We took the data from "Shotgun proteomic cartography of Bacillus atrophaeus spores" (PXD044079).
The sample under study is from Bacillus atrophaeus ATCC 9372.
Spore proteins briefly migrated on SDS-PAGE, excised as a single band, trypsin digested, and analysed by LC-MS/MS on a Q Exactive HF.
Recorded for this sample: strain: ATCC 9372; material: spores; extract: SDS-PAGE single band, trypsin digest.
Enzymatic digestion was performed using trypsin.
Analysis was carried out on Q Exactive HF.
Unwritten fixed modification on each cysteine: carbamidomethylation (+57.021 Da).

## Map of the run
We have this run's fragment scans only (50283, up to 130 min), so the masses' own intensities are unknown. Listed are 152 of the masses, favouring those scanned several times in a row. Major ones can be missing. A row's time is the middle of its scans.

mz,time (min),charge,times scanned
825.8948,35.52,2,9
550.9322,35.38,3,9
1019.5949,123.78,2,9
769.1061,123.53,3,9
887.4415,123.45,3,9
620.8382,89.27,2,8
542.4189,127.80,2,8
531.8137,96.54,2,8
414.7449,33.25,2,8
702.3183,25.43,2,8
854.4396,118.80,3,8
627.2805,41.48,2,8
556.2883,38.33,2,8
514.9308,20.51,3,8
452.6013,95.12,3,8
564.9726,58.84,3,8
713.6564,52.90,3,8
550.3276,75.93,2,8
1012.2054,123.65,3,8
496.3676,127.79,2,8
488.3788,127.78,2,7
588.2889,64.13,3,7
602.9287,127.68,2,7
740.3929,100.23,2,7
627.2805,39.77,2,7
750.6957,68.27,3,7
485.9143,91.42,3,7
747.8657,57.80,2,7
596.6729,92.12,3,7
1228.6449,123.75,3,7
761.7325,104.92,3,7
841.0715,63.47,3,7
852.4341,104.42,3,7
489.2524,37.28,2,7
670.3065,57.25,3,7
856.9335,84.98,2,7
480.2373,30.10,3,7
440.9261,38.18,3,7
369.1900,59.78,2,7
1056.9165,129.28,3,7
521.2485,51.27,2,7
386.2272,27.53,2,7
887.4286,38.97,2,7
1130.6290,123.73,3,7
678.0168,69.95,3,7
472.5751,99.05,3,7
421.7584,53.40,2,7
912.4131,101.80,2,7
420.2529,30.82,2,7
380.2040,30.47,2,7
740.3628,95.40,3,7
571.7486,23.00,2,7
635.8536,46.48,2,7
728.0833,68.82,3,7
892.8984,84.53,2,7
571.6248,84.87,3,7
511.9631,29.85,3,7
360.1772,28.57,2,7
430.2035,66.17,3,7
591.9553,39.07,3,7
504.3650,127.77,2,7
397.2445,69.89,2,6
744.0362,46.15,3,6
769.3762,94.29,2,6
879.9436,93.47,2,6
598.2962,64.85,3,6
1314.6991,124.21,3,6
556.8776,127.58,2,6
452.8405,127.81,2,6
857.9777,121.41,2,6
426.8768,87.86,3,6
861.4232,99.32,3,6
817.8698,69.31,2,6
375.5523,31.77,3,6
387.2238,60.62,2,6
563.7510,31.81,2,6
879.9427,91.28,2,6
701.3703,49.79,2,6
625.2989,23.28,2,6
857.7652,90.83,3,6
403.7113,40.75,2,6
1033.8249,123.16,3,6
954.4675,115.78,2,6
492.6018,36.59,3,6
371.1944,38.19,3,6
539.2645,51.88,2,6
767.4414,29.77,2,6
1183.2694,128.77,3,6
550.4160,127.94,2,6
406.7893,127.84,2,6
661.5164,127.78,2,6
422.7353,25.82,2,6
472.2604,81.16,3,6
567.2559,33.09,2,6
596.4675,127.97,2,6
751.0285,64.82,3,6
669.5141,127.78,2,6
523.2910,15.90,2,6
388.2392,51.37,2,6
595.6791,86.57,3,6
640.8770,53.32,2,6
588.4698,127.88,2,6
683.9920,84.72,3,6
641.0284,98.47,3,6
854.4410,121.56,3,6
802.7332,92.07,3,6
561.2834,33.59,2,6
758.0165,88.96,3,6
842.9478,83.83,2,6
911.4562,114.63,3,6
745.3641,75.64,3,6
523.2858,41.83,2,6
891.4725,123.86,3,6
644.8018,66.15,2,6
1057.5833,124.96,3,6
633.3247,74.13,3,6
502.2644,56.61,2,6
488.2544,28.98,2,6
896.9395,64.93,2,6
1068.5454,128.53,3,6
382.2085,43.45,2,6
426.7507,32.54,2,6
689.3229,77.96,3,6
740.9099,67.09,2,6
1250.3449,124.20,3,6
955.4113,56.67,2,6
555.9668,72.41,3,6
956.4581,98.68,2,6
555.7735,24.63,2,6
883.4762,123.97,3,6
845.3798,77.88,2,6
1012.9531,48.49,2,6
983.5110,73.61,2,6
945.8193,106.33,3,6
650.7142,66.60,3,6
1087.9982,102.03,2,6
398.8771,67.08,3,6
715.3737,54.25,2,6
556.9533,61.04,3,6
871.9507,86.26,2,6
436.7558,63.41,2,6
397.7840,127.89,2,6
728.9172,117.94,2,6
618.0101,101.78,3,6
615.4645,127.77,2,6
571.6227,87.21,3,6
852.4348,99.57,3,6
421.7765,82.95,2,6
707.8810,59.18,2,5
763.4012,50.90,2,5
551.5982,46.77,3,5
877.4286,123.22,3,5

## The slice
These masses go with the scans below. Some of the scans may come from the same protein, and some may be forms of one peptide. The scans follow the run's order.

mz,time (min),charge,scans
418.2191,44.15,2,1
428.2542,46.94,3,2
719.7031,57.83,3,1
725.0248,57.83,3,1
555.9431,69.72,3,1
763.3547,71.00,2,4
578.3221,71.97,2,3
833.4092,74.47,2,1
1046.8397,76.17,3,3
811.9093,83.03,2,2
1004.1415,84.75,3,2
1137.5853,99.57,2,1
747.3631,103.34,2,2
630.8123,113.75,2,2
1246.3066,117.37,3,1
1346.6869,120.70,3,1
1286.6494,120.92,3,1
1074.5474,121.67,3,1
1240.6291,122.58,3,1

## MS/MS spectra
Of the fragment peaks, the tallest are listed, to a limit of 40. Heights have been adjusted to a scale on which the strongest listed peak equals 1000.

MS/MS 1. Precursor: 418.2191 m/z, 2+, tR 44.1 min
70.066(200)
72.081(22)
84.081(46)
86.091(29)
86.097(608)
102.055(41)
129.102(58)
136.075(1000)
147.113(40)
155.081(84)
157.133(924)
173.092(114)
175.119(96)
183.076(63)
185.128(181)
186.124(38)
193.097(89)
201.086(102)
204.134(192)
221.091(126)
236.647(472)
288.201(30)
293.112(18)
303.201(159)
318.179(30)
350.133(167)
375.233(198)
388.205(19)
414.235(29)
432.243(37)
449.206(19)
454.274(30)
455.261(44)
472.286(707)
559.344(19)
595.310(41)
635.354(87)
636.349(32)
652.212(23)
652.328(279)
Ranked matches:
  EAYPSIR [secure]
Source protein: Cysteine synthase (BATR1942_18975, A0ABN3ZKM5)
Peak assignments: 70.066 [imm P]; 86.097 [imm L/I]; 102.055 [a1]; 136.075 [imm Y]; 173.092 [a2]; 175.119 [y1]; 183.076 [b2-H2O]; 201.086 [b2]; 236.647 [y4++]; 288.201 [y2]; 318.179 [y5++]; 375.233 [y3]; 454.274 [y4-H2O]; 455.261 [y4-NH3]; 472.286 [y4]; 635.354 [y5]
Probable co-eluting peptide: ALGYEVGK (2+), giving 147.113 [y1]; 185.128 [b2]; 204.134 [y2]; 303.201 [y3]; 432.243 [y4]; 595.310 [y5]; 652.328 [y6]

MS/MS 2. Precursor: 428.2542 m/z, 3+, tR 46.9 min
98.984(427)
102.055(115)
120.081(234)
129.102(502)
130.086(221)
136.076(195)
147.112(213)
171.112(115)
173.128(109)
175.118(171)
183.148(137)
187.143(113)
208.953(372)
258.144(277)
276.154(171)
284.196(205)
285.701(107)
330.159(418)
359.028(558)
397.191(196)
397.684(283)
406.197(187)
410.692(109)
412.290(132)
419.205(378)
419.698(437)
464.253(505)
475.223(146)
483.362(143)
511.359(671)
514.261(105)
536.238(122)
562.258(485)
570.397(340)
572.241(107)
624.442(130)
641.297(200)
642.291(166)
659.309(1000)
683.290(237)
Ranked matches:
  KVLAVIPSNGER [secure]
Source protein: Cysteine synthase (BATR1942_18975, A0ABN3ZKM5)
Peak assignments: 102.055 [imm E]; 175.118 [y1]; 284.196 [internal VLA]; 330.159 [y6++]; 412.290 [b4]; 475.223 [y4]; 483.362 [a5]; 511.359 [b5]; 562.258 [y5]; 624.442 [b6]; 641.297 [y6-H2O]; 642.291 [y6-NH3]; 659.309 [y6]

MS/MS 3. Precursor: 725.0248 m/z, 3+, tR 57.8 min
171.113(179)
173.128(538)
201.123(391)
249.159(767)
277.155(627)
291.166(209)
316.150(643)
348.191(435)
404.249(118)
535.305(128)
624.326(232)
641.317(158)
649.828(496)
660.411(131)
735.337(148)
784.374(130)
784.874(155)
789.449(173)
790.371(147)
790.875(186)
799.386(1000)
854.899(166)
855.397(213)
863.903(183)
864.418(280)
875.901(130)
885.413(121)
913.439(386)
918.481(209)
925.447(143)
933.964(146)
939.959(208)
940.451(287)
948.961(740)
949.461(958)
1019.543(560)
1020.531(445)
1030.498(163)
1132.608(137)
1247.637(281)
Ranked matches:
  IYAVEPSDSPVLSGGKPGPHK, carrying a calcium ion in place of two protons (+37.947 Da) at an undetermined site [uncertain]
Source protein: Cysteine synthase (BATR1942_18975, A0ABN3ZKM5), if the peptide is right
Peak assignments: 171.113 [internal AV]; 173.128 [internal LS-CO]; 201.123 [internal LS]; 249.159 [a2]; 277.155 [b2]; 348.191 [b3]; 535.305 [y5]; 790.371 [y16-H2O++]; 790.875 [y16-NH3++]; 799.386 [y16++]; 854.899 [y17-H2O++]; 855.397 [y17-NH3++]; 863.903 [y17++]; 913.439 [y18++]; 939.959 [y19-H2O++]; 940.451 [y19-NH3++]; 948.961 [y19++]; 949.461 [y19++ isotope]; 1030.498 [y20++]

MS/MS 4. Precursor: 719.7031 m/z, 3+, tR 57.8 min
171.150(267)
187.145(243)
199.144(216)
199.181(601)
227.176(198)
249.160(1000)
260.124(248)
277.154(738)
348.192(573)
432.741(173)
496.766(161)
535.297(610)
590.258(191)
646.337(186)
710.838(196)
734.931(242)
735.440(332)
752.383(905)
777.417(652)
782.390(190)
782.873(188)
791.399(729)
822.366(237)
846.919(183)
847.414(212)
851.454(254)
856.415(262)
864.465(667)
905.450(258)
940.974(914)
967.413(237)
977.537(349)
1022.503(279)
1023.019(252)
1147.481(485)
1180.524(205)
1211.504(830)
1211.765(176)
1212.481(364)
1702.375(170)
Ranked matches:
  IYAVEPSDSPVLSGGKPGPHK and a sodium ion in place of a proton (+21.982 Da), position not fixed by the fragments [uncertain]
Source protein: Cysteine synthase (BATR1942_18975, A0ABN3ZKM5), if the peptide is right
Peak assignments: 249.160 [a2]; 277.154 [b2]; 348.192 [b3]; 432.741 [y9++]; 535.297 [y5]; 782.390 [y16-H2O++]; 791.399 [y16++]; 846.919 [y17-H2O++]; 847.414 [y17-NH3++]; 864.465 [y9]; 905.450 [y18++]; 940.974 [y19++]; 1022.503 [y20++]

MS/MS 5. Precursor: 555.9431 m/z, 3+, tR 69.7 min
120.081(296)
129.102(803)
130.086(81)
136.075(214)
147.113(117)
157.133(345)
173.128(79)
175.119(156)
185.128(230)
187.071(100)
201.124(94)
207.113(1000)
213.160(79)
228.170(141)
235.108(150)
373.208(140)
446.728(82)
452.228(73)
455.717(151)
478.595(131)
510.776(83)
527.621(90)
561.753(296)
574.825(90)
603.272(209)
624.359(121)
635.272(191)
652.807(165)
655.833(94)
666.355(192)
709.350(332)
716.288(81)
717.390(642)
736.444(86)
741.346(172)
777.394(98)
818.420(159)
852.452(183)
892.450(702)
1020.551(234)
Ranked matches:
  AILVM(+15.99)PDTMSMERR [probable]
Source protein: Cysteine synthase (BATR1942_18975, A0ABN3ZKM5)
Peak assignments: 157.133 [a2]; 175.119 [y1]; 185.128 [b2]; 455.717 [y7++]; 561.753 [y9++]; 603.272 [y10-CH4SO++]; 635.272 [y10++]; 709.350 [y12-CH4SO++]; 741.346 [y12++]

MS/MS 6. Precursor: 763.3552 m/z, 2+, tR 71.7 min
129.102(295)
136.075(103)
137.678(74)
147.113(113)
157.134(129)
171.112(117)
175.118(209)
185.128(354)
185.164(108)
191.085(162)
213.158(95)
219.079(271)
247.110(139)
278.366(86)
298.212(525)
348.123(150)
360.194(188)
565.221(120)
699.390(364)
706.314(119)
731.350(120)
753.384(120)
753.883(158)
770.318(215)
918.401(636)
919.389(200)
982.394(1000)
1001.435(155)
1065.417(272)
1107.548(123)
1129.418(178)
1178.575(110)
Compared with scan 5, the neutral mass is about 140.11 Da lighter. Recurring here: that scan's b2 and y1. Moved by the same mass, divided by the ion's charge: that scan's y10++ to 565.221 (y9++ here).
Ranked matches:
  AILVM(+15.99)PDTM(+15.99)SMER [uncertain]
  AILVM(+15.99)PDTMSM(+15.99)ER [uncertain]
Source protein: Cysteine synthase (BATR1942_18975, A0ABN3ZKM5)
Peak assignments under the best match: 157.134 [a2]; 175.118 [y1]; 185.128 [b2]; 298.212 [b3]; 348.123 [internal SME]; 360.194 [internal LVM(+15.99)]; 565.221 [y9++]; 706.314 [y6-CH4SO]; 770.318 [y6]; 918.401 [y8-CH4SO]; 982.394 [y8]; 1129.418 [y9]

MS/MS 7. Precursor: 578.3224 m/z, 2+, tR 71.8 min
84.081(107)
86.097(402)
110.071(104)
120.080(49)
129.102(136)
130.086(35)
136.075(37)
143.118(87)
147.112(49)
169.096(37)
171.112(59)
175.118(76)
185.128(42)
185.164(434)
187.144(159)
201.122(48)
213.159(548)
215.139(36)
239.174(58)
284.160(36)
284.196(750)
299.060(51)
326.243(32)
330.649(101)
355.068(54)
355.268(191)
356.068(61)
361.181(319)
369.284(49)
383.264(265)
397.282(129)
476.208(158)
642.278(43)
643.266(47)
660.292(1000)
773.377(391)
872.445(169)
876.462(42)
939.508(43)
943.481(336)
Ranked matches:
  VLAVIPSN(+0.98)GER [secure]
Source protein: Cysteine synthase (BATR1942_18975, A0ABN3ZKM5)
Peak assignments: 86.097 [imm L/I]; 143.118 [internal AV-CO]; 171.112 [internal AV]; 175.118 [y1]; 185.128 [internal LA]; 185.164 [a2]; 213.159 [b2]; 284.196 [b3]; 330.649 [y6++]; 355.268 [a4]; 361.181 [y3]; 383.264 [b4]; 397.282 [internal LAVI]; 476.208 [y4]; 642.278 [y6-H2O]; 643.266 [y6-NH3]; 660.292 [y6]; 773.377 [y7]; 872.445 [y8]; 943.481 [y9]

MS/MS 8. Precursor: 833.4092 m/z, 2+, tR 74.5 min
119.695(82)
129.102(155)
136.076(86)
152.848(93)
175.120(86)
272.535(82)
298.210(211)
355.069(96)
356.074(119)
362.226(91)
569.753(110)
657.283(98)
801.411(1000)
Ranked matches:
  AILVMPDTM(+15.99)SMERR [outside chance]
  AILVMPDTMSM(+15.99)ERR [outside chance]
Source protein: Cysteine synthase (BATR1942_18975, A0ABN3ZKM5), if the peptide is right
Peak assignments under the best match: 175.120 [y1]; 298.210 [b3]; 569.753 [y9++]; 801.411 [prec-CH4SO++]

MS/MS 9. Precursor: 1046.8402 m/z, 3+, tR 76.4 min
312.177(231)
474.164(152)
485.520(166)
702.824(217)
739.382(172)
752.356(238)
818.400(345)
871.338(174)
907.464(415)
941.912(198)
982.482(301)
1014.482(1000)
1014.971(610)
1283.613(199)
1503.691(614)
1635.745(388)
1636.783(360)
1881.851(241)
Ranked matches:
  KAEELAEEHGYFVPQQFNNPANAEIHR [uncertain]
Source protein: Cysteine synthase (BATR1942_18975, A0ABN3ZKM5), if the peptide is right
Peak assignments: 312.177 [y2]; 702.824 [b12++]; 739.382 [y6]; 752.356 [b13++]; 818.400 [y14++]; 907.464 [y8]; 1014.482 [y17-NH3++]

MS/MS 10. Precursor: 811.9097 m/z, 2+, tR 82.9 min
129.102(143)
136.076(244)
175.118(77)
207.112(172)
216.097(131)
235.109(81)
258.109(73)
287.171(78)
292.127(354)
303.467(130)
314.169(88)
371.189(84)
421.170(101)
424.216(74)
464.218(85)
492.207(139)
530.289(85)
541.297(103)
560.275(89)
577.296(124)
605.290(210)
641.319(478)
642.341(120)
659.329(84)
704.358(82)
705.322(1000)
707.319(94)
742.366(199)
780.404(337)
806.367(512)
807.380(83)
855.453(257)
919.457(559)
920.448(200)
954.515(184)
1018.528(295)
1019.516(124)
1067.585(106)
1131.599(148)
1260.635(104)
Ranked matches:
  AYGAELVLTPGAEGM(+15.99)K [probable]
Source protein: Cysteine synthase (BATR1942_18975, A0ABN3ZKM5)
Peak assignments: 129.102 [y1-H2O]; 136.076 [imm Y]; 207.112 [a2]; 235.109 [b2]; 258.109 [internal GAE]; 287.171 [y3-CH4SO]; 292.127 [b3]; 314.169 [internal AEL]; 371.189 [internal GAEL]; 421.170 [internal YGAE]; 492.207 [b5]; 577.296 [a6]; 605.290 [b6]; 641.319 [y7-CH4SO]; 704.358 [b7]; 705.322 [y7]; 742.366 [y8-CH4SO]; 806.367 [y8]; 855.453 [y9-CH4SO]; 919.457 [y9]; 954.515 [y10-CH4SO]; 1018.528 [y10]; 1131.599 [y11]; 1260.635 [y12]

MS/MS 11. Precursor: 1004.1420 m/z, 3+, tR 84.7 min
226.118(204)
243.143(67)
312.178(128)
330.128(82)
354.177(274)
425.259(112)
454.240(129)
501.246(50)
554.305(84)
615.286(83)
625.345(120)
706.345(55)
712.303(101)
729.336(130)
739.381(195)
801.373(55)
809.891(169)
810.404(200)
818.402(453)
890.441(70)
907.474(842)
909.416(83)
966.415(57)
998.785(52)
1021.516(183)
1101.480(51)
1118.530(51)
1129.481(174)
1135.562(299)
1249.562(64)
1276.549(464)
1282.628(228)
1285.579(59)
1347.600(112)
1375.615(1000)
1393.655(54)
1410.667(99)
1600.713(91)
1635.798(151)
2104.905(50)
Ranked matches:
  AEELAEEHGYFVPQQFNNPANAEIHR [secure]
Source protein: Cysteine synthase (BATR1942_18975, A0ABN3ZKM5)
Peak assignments: 226.118 [internal PQ]; 312.178 [y2]; 330.128 [b3]; 354.177 [internal PQQ]; 425.259 [y3]; 454.240 [y8++]; 501.246 [internal PQQF]; 554.305 [y4]; 615.286 [internal PQQFN]; 625.345 [y5]; 729.336 [internal PQQFNN]; 739.381 [y6]; 809.891 [y14-NH3++]; 818.402 [y14++]; 890.441 [y8-NH3]; 907.474 [y8]; 966.415 [b9]; 1021.516 [y9]; 1101.480 [a10]; 1118.530 [y10-NH3]; 1129.481 [b10]; 1135.562 [y10]; 1276.549 [b11]; 1282.628 [y11]; 1375.615 [b12]; 1393.655 [y12-NH3]; 1600.713 [b14]; 1635.798 [y14]

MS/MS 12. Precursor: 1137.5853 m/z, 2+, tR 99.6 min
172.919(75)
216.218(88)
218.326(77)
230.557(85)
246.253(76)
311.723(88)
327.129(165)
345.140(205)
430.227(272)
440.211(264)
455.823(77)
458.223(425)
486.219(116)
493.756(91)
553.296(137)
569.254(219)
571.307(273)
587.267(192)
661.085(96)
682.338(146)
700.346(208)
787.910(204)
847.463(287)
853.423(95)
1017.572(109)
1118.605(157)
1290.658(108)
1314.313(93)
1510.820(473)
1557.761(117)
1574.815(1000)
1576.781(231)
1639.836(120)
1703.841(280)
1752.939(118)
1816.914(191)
Ranked matches:
  AGDTIIEPTSGNTGIGLAM(+15.99)VAAAK [probable]
Source protein: Cysteine synthase (BATR1942_18975, A0ABN3ZKM5)
Peak assignments: 327.129 [b4-H2O]; 345.140 [b4]; 430.227 [a5]; 440.211 [b5-H2O]; 458.223 [b5]; 553.296 [b6-H2O]; 571.307 [b6]; 682.338 [b7-H2O]; 700.346 [b7]; 787.910 [y17++]; 847.463 [y9]; 1017.572 [y11]; 1118.605 [y12]; 1510.820 [y17-CH4SO]; 1574.815 [y17]; 1703.841 [y18]; 1752.939 [y19-CH4SO]; 1816.914 [y19]

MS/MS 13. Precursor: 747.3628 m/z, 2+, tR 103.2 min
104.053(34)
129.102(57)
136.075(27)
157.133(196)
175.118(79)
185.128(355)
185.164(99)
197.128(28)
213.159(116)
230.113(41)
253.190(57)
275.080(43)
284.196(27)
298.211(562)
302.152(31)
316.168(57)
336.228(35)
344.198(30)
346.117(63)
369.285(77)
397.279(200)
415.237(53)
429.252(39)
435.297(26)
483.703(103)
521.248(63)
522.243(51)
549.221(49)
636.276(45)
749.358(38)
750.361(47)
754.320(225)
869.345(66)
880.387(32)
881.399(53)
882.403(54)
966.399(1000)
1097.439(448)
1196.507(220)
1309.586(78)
Against scan 5, this peptide measures about 172.10 Da lighter. The peaks in common include scan 5's b2 and y1. Moved by the same mass, divided by the ion's charge: scan 5's y10++ to 549.221 (y9++ here).
Ranked matches:
  AILVMPDTMSMER [secure]
Source protein: Cysteine synthase (BATR1942_18975, A0ABN3ZKM5)
Peak assignments: 104.053 [imm M]; 157.133 [a2]; 175.118 [y1]; 185.128 [b2]; 185.164 [internal LV-CO]; 213.159 [internal LV]; 298.211 [b3]; 344.198 [internal LVM]; 369.285 [a4]; 397.279 [b4]; 483.703 [y8++]; 549.221 [y9++]; 754.320 [y6]; 869.345 [y7]; 966.399 [y8]; 1097.439 [y9]; 1196.507 [y10]; 1309.586 [y11]

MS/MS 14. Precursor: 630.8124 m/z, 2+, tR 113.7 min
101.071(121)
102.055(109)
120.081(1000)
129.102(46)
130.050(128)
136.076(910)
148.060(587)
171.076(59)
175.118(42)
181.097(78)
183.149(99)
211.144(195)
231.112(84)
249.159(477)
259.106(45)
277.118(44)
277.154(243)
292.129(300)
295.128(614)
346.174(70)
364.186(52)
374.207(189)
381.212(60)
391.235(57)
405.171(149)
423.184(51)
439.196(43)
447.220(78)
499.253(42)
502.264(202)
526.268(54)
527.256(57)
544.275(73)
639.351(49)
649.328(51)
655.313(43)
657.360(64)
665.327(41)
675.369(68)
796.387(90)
Ranked matches:
  YLSTPLYQFE [secure]
Source protein: Cysteine synthase (BATR1942_18975, A0ABN3ZKM5)
Peak assignments: 101.071 [imm Q]; 102.055 [imm E]; 120.081 [imm F]; 130.050 [y1-H2O]; 136.076 [imm Y]; 148.060 [y1]; 183.149 [internal PL-CO]; 211.144 [internal PL]; 249.159 [a2]; 277.118 [y2-H2O]; 277.154 [b2]; 292.129 [internal YQ]; 295.128 [y2]; 346.174 [b3-H2O]; 364.186 [b3]; 374.207 [internal PLY]; 423.184 [y3]; 439.196 [internal YQF]; 447.220 [b4-H2O]; 502.264 [internal PLYQ]; 544.275 [b5-H2O]; 649.328 [internal PLYQF]; 657.360 [b6-H2O]; 675.369 [b6]; 796.387 [y6]

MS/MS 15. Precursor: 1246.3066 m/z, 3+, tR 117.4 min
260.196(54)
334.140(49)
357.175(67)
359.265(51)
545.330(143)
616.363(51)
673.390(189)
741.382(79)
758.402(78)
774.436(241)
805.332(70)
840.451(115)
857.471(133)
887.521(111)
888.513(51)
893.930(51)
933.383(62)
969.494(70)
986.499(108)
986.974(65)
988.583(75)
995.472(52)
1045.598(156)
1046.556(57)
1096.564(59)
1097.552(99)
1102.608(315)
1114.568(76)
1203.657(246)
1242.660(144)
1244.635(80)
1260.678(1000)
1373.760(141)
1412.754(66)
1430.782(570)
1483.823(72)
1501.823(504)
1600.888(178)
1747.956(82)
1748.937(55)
Ranked matches:
  QTTGKEIVEQFGEDQLDAFVAGIGTGGTITGAGEVLK [secure]
Source protein: Cysteine synthase (BATR1942_18975, A0ABN3ZKM5)
Peak assignments: 260.196 [y2]; 334.140 [internal FGE]; 357.175 [internal VEQ]; 359.265 [y3]; 545.330 [y5]; 616.363 [y6]; 673.390 [y7]; 741.382 [b7-NH3]; 758.402 [b7]; 774.436 [y8]; 840.451 [b8-NH3]; 857.471 [b8]; 887.521 [y9]; 893.930 [b16-NH3++]; 969.494 [b9-NH3]; 995.472 [b18++]; 1045.598 [y11]; 1096.564 [b10-H2O]; 1097.552 [b10-NH3]; 1102.608 [y12]; 1114.568 [b10]; 1203.657 [y13]; 1242.660 [y14-H2O]; 1260.678 [y14]; 1373.760 [y15]; 1430.782 [y16]; 1483.823 [y17-H2O]; 1501.823 [y17]; 1600.888 [y18]; 1747.956 [y19]

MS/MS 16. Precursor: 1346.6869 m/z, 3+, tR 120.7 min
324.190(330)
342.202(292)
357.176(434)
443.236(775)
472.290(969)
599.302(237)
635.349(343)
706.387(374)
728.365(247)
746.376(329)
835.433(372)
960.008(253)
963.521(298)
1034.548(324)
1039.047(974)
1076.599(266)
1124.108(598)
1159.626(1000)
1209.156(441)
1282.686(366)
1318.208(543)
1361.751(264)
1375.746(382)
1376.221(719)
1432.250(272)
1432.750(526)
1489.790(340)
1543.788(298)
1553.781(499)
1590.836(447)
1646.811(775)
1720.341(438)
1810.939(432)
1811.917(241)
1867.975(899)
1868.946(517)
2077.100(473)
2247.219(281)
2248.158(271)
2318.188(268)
Ranked matches:
  EIVEQFGEDQLDAFVAGIGTGGTITGAGEVLKEAYPSIR [secure]
Source protein: Cysteine synthase (BATR1942_18975, A0ABN3ZKM5)
Peak assignments: 324.190 [b3-H2O]; 342.202 [b3]; 357.176 [internal VEQ]; 472.290 [y4]; 599.302 [b5]; 635.349 [y5]; 706.387 [y6]; 728.365 [b6-H2O]; 746.376 [b6]; 835.433 [y7]; 960.008 [y19++]; 963.521 [y8]; 1039.047 [y21++]; 1076.599 [y9]; 1124.108 [y23++]; 1159.626 [y24++]; 1209.156 [y25++]; 1282.686 [y26++]; 1318.208 [y27++]; 1361.751 [y12]; 1375.746 [y28++]; 1432.250 [y29++]; 1432.750 [y29++ isotope]; 1489.790 [y14]; 1553.781 [y31++]; 1590.836 [y15]; 1646.811 [y33++]; 1720.341 [y34++]; 2077.100 [y21]; 2247.219 [y23]

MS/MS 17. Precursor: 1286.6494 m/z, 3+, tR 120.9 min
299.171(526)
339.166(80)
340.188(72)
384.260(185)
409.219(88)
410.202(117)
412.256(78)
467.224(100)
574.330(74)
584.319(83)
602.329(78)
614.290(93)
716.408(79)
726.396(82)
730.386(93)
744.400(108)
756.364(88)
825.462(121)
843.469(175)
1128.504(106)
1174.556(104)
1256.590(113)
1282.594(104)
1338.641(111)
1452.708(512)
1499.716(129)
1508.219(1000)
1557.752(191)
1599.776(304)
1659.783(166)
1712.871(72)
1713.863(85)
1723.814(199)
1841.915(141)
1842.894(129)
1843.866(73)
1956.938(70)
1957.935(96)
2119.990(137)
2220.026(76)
Ranked matches:
  IQGIGAGFVPEILNTEVYDEIFPVKNEEAFEYAR [secure]
Source protein: Cysteine synthase (BATR1942_18975, A0ABN3ZKM5)
Peak assignments: 299.171 [b3]; 340.188 [internal PEI]; 384.260 [a4]; 409.219 [y3]; 412.256 [b4]; 716.408 [a8]; 726.396 [b8-H2O]; 744.400 [b8]; 756.364 [y6]; 825.462 [b9-H2O]; 843.469 [b9]; 1128.504 [y9]; 1174.556 [y19++]; 1256.590 [y10]; 1338.641 [y22++]; 1452.708 [y12]; 1499.716 [y25-NH3++]; 1508.219 [y25++]; 1557.752 [y26++]; 1599.776 [y13]; 1712.871 [y14]; 1713.863 [y14 isotope]; 1841.915 [y15]; 1956.938 [y16]; 1957.935 [y16 isotope]; 2119.990 [y17]

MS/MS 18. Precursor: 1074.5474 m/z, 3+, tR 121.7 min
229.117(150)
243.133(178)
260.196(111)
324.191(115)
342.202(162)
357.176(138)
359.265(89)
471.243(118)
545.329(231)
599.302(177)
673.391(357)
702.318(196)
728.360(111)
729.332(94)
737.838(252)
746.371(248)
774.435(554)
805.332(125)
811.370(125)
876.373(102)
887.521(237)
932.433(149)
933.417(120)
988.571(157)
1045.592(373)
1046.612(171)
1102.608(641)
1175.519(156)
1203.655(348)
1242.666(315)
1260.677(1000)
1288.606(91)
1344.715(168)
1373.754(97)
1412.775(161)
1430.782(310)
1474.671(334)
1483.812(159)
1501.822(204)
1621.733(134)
Relative to scan 15, this peptide measures about 515.28 Da lighter. The peaks in common include scan 15's y9, y11, y12, y13, y14, y15, y16 and y17. Shifted by that mass: scan 15's b8 to 342.202 (b3 here), b10 to 599.302 (b5 here).
Ranked matches:
  EIVEQFGEDQLDAFVAGIGTGGTITGAGEVLK [secure]
Source protein: Cysteine synthase (BATR1942_18975, A0ABN3ZKM5)
Peak assignments: 229.117 [internal VE]; 243.133 [b2]; 260.196 [y2]; 324.191 [b3-H2O]; 342.202 [b3]; 357.176 [internal VEQ]; 359.265 [y3]; 471.243 [b4]; 545.329 [y5]; 599.302 [b5]; 673.391 [y7]; 728.360 [b6-H2O]; 746.371 [b6]; 774.435 [y8]; 887.521 [y9]; 932.433 [b8]; 988.571 [y10]; 1045.592 [y11]; 1102.608 [y12]; 1175.519 [b10]; 1203.655 [y13]; 1242.666 [y14-H2O]; 1260.677 [y14]; 1288.606 [b11]; 1373.754 [y15]; 1412.775 [y16-H2O]; 1430.782 [y16]; 1474.671 [b13]; 1483.812 [y17-H2O]; 1501.822 [y17]; 1621.733 [b14]

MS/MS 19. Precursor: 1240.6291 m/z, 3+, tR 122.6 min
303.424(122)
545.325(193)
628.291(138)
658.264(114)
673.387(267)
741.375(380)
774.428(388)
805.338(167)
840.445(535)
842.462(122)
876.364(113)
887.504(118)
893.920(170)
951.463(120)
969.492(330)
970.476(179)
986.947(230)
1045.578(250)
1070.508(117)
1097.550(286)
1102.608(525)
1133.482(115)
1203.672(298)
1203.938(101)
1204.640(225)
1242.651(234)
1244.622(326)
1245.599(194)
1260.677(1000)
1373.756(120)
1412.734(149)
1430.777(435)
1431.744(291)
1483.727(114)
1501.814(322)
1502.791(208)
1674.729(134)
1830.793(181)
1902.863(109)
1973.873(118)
Compared with scan 15, this peptide measures about 17.03 Da lighter. Recurring here: that scan's y9, y11, y12, y13, y14, y15, y16 and y17. Shifted by that mass, divided by the ion's charge: scan 15's b7 to 741.375, b8 to 840.445, b10 to 1097.550, b18++ to 986.947.
Ranked matches:
  (-17.03)-QTTGKEIVEQFGEDQLDAFVAGIGTGGTITGAGEVLK [secure]
Source protein: Cysteine synthase (BATR1942_18975, A0ABN3ZKM5)
Peak assignments: 545.325 [y5]; 628.291 [b6]; 673.387 [y7]; 741.375 [b7]; 774.428 [y8]; 840.445 [b8]; 887.504 [y9]; 893.920 [b16++]; 951.463 [b9-H2O]; 969.492 [b9]; 986.947 [b18++]; 1045.578 [y11]; 1097.550 [b10]; 1102.608 [y12]; 1203.672 [y13]; 1242.651 [y14-H2O]; 1244.622 [b11]; 1260.677 [y14]; 1373.756 [y15]; 1430.777 [y16]; 1501.814 [y17]

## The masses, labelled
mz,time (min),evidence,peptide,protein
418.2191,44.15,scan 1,EAYPSIR,Cysteine synthase (A0ABN3ZKM5)
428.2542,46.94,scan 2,KVLAVIPSNGER,Cysteine synthase (A0ABN3ZKM5)
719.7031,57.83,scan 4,IYAVEPSDSPVLSGGKPGPHK with a sodium ion in place of a proton (+21.982 Da); the site is not settled (only a guess),"Cysteine synthase (A0ABN3ZKM5), if the peptide is right"
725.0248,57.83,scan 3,IYAVEPSDSPVLSGGKPGPHK with a calcium ion in place of two protons (+37.947 Da); the site is not settled (only a guess),"Cysteine synthase (A0ABN3ZKM5), if the peptide is right"
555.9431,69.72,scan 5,AILVM(+15.99)PDTMSMERR,Cysteine synthase (A0ABN3ZKM5)
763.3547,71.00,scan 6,AILVM(+15.99)PDTM(+15.99)SMER (site uncertain),Cysteine synthase (A0ABN3ZKM5)
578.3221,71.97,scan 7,VLAVIPSN(+0.98)GER,Cysteine synthase (A0ABN3ZKM5)
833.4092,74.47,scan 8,AILVMPDTM(+15.99)SMERR (only a guess),"Cysteine synthase (A0ABN3ZKM5), if the peptide is right"
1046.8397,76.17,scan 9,KAEELAEEHGYFVPQQFNNPANAEIHR (uncertain),"Cysteine synthase (A0ABN3ZKM5), if the peptide is right"
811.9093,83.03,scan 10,AYGAELVLTPGAEGM(+15.99)K,Cysteine synthase (A0ABN3ZKM5)
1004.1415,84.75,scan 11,AEELAEEHGYFVPQQFNNPANAEIHR,Cysteine synthase (A0ABN3ZKM5)
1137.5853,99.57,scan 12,AGDTIIEPTSGNTGIGLAM(+15.99)VAAAK,Cysteine synthase (A0ABN3ZKM5)
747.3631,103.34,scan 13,AILVMPDTMSMER,Cysteine synthase (A0ABN3ZKM5)
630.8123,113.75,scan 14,YLSTPLYQFE,Cysteine synthase (A0ABN3ZKM5)
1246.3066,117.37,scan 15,QTTGKEIVEQFGEDQLDAFVAGIGTGGTITGAGEVLK,Cysteine synthase (A0ABN3ZKM5)
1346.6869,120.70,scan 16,EIVEQFGEDQLDAFVAGIGTGGTITGAGEVLKEAYPSIR,Cysteine synthase (A0ABN3ZKM5)
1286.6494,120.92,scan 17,IQGIGAGFVPEILNTEVYDEIFPVKNEEAFEYAR,Cysteine synthase (A0ABN3ZKM5)
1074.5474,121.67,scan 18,EIVEQFGEDQLDAFVAGIGTGGTITGAGEVLK,Cysteine synthase (A0ABN3ZKM5)
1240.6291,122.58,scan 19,(-17.03)-QTTGKEIVEQFGEDQLDAFVAGIGTGGTITGAGEVLK,Cysteine synthase (A0ABN3ZKM5)

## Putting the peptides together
- Scans 1, 2, 5, 6, 7, 10, 11, 12, 13, 14, 15, 16, 17, 18 and 19: 13 peptides of Cysteine synthase (BATR1942_18975, A0ABN3ZKM5). These scans cover residues 64-87, 91-104, 109-124, 130-199, 221-254 and 287-308 of its 308 residues. Scans 3, 4, 8 and 9 may belong here too.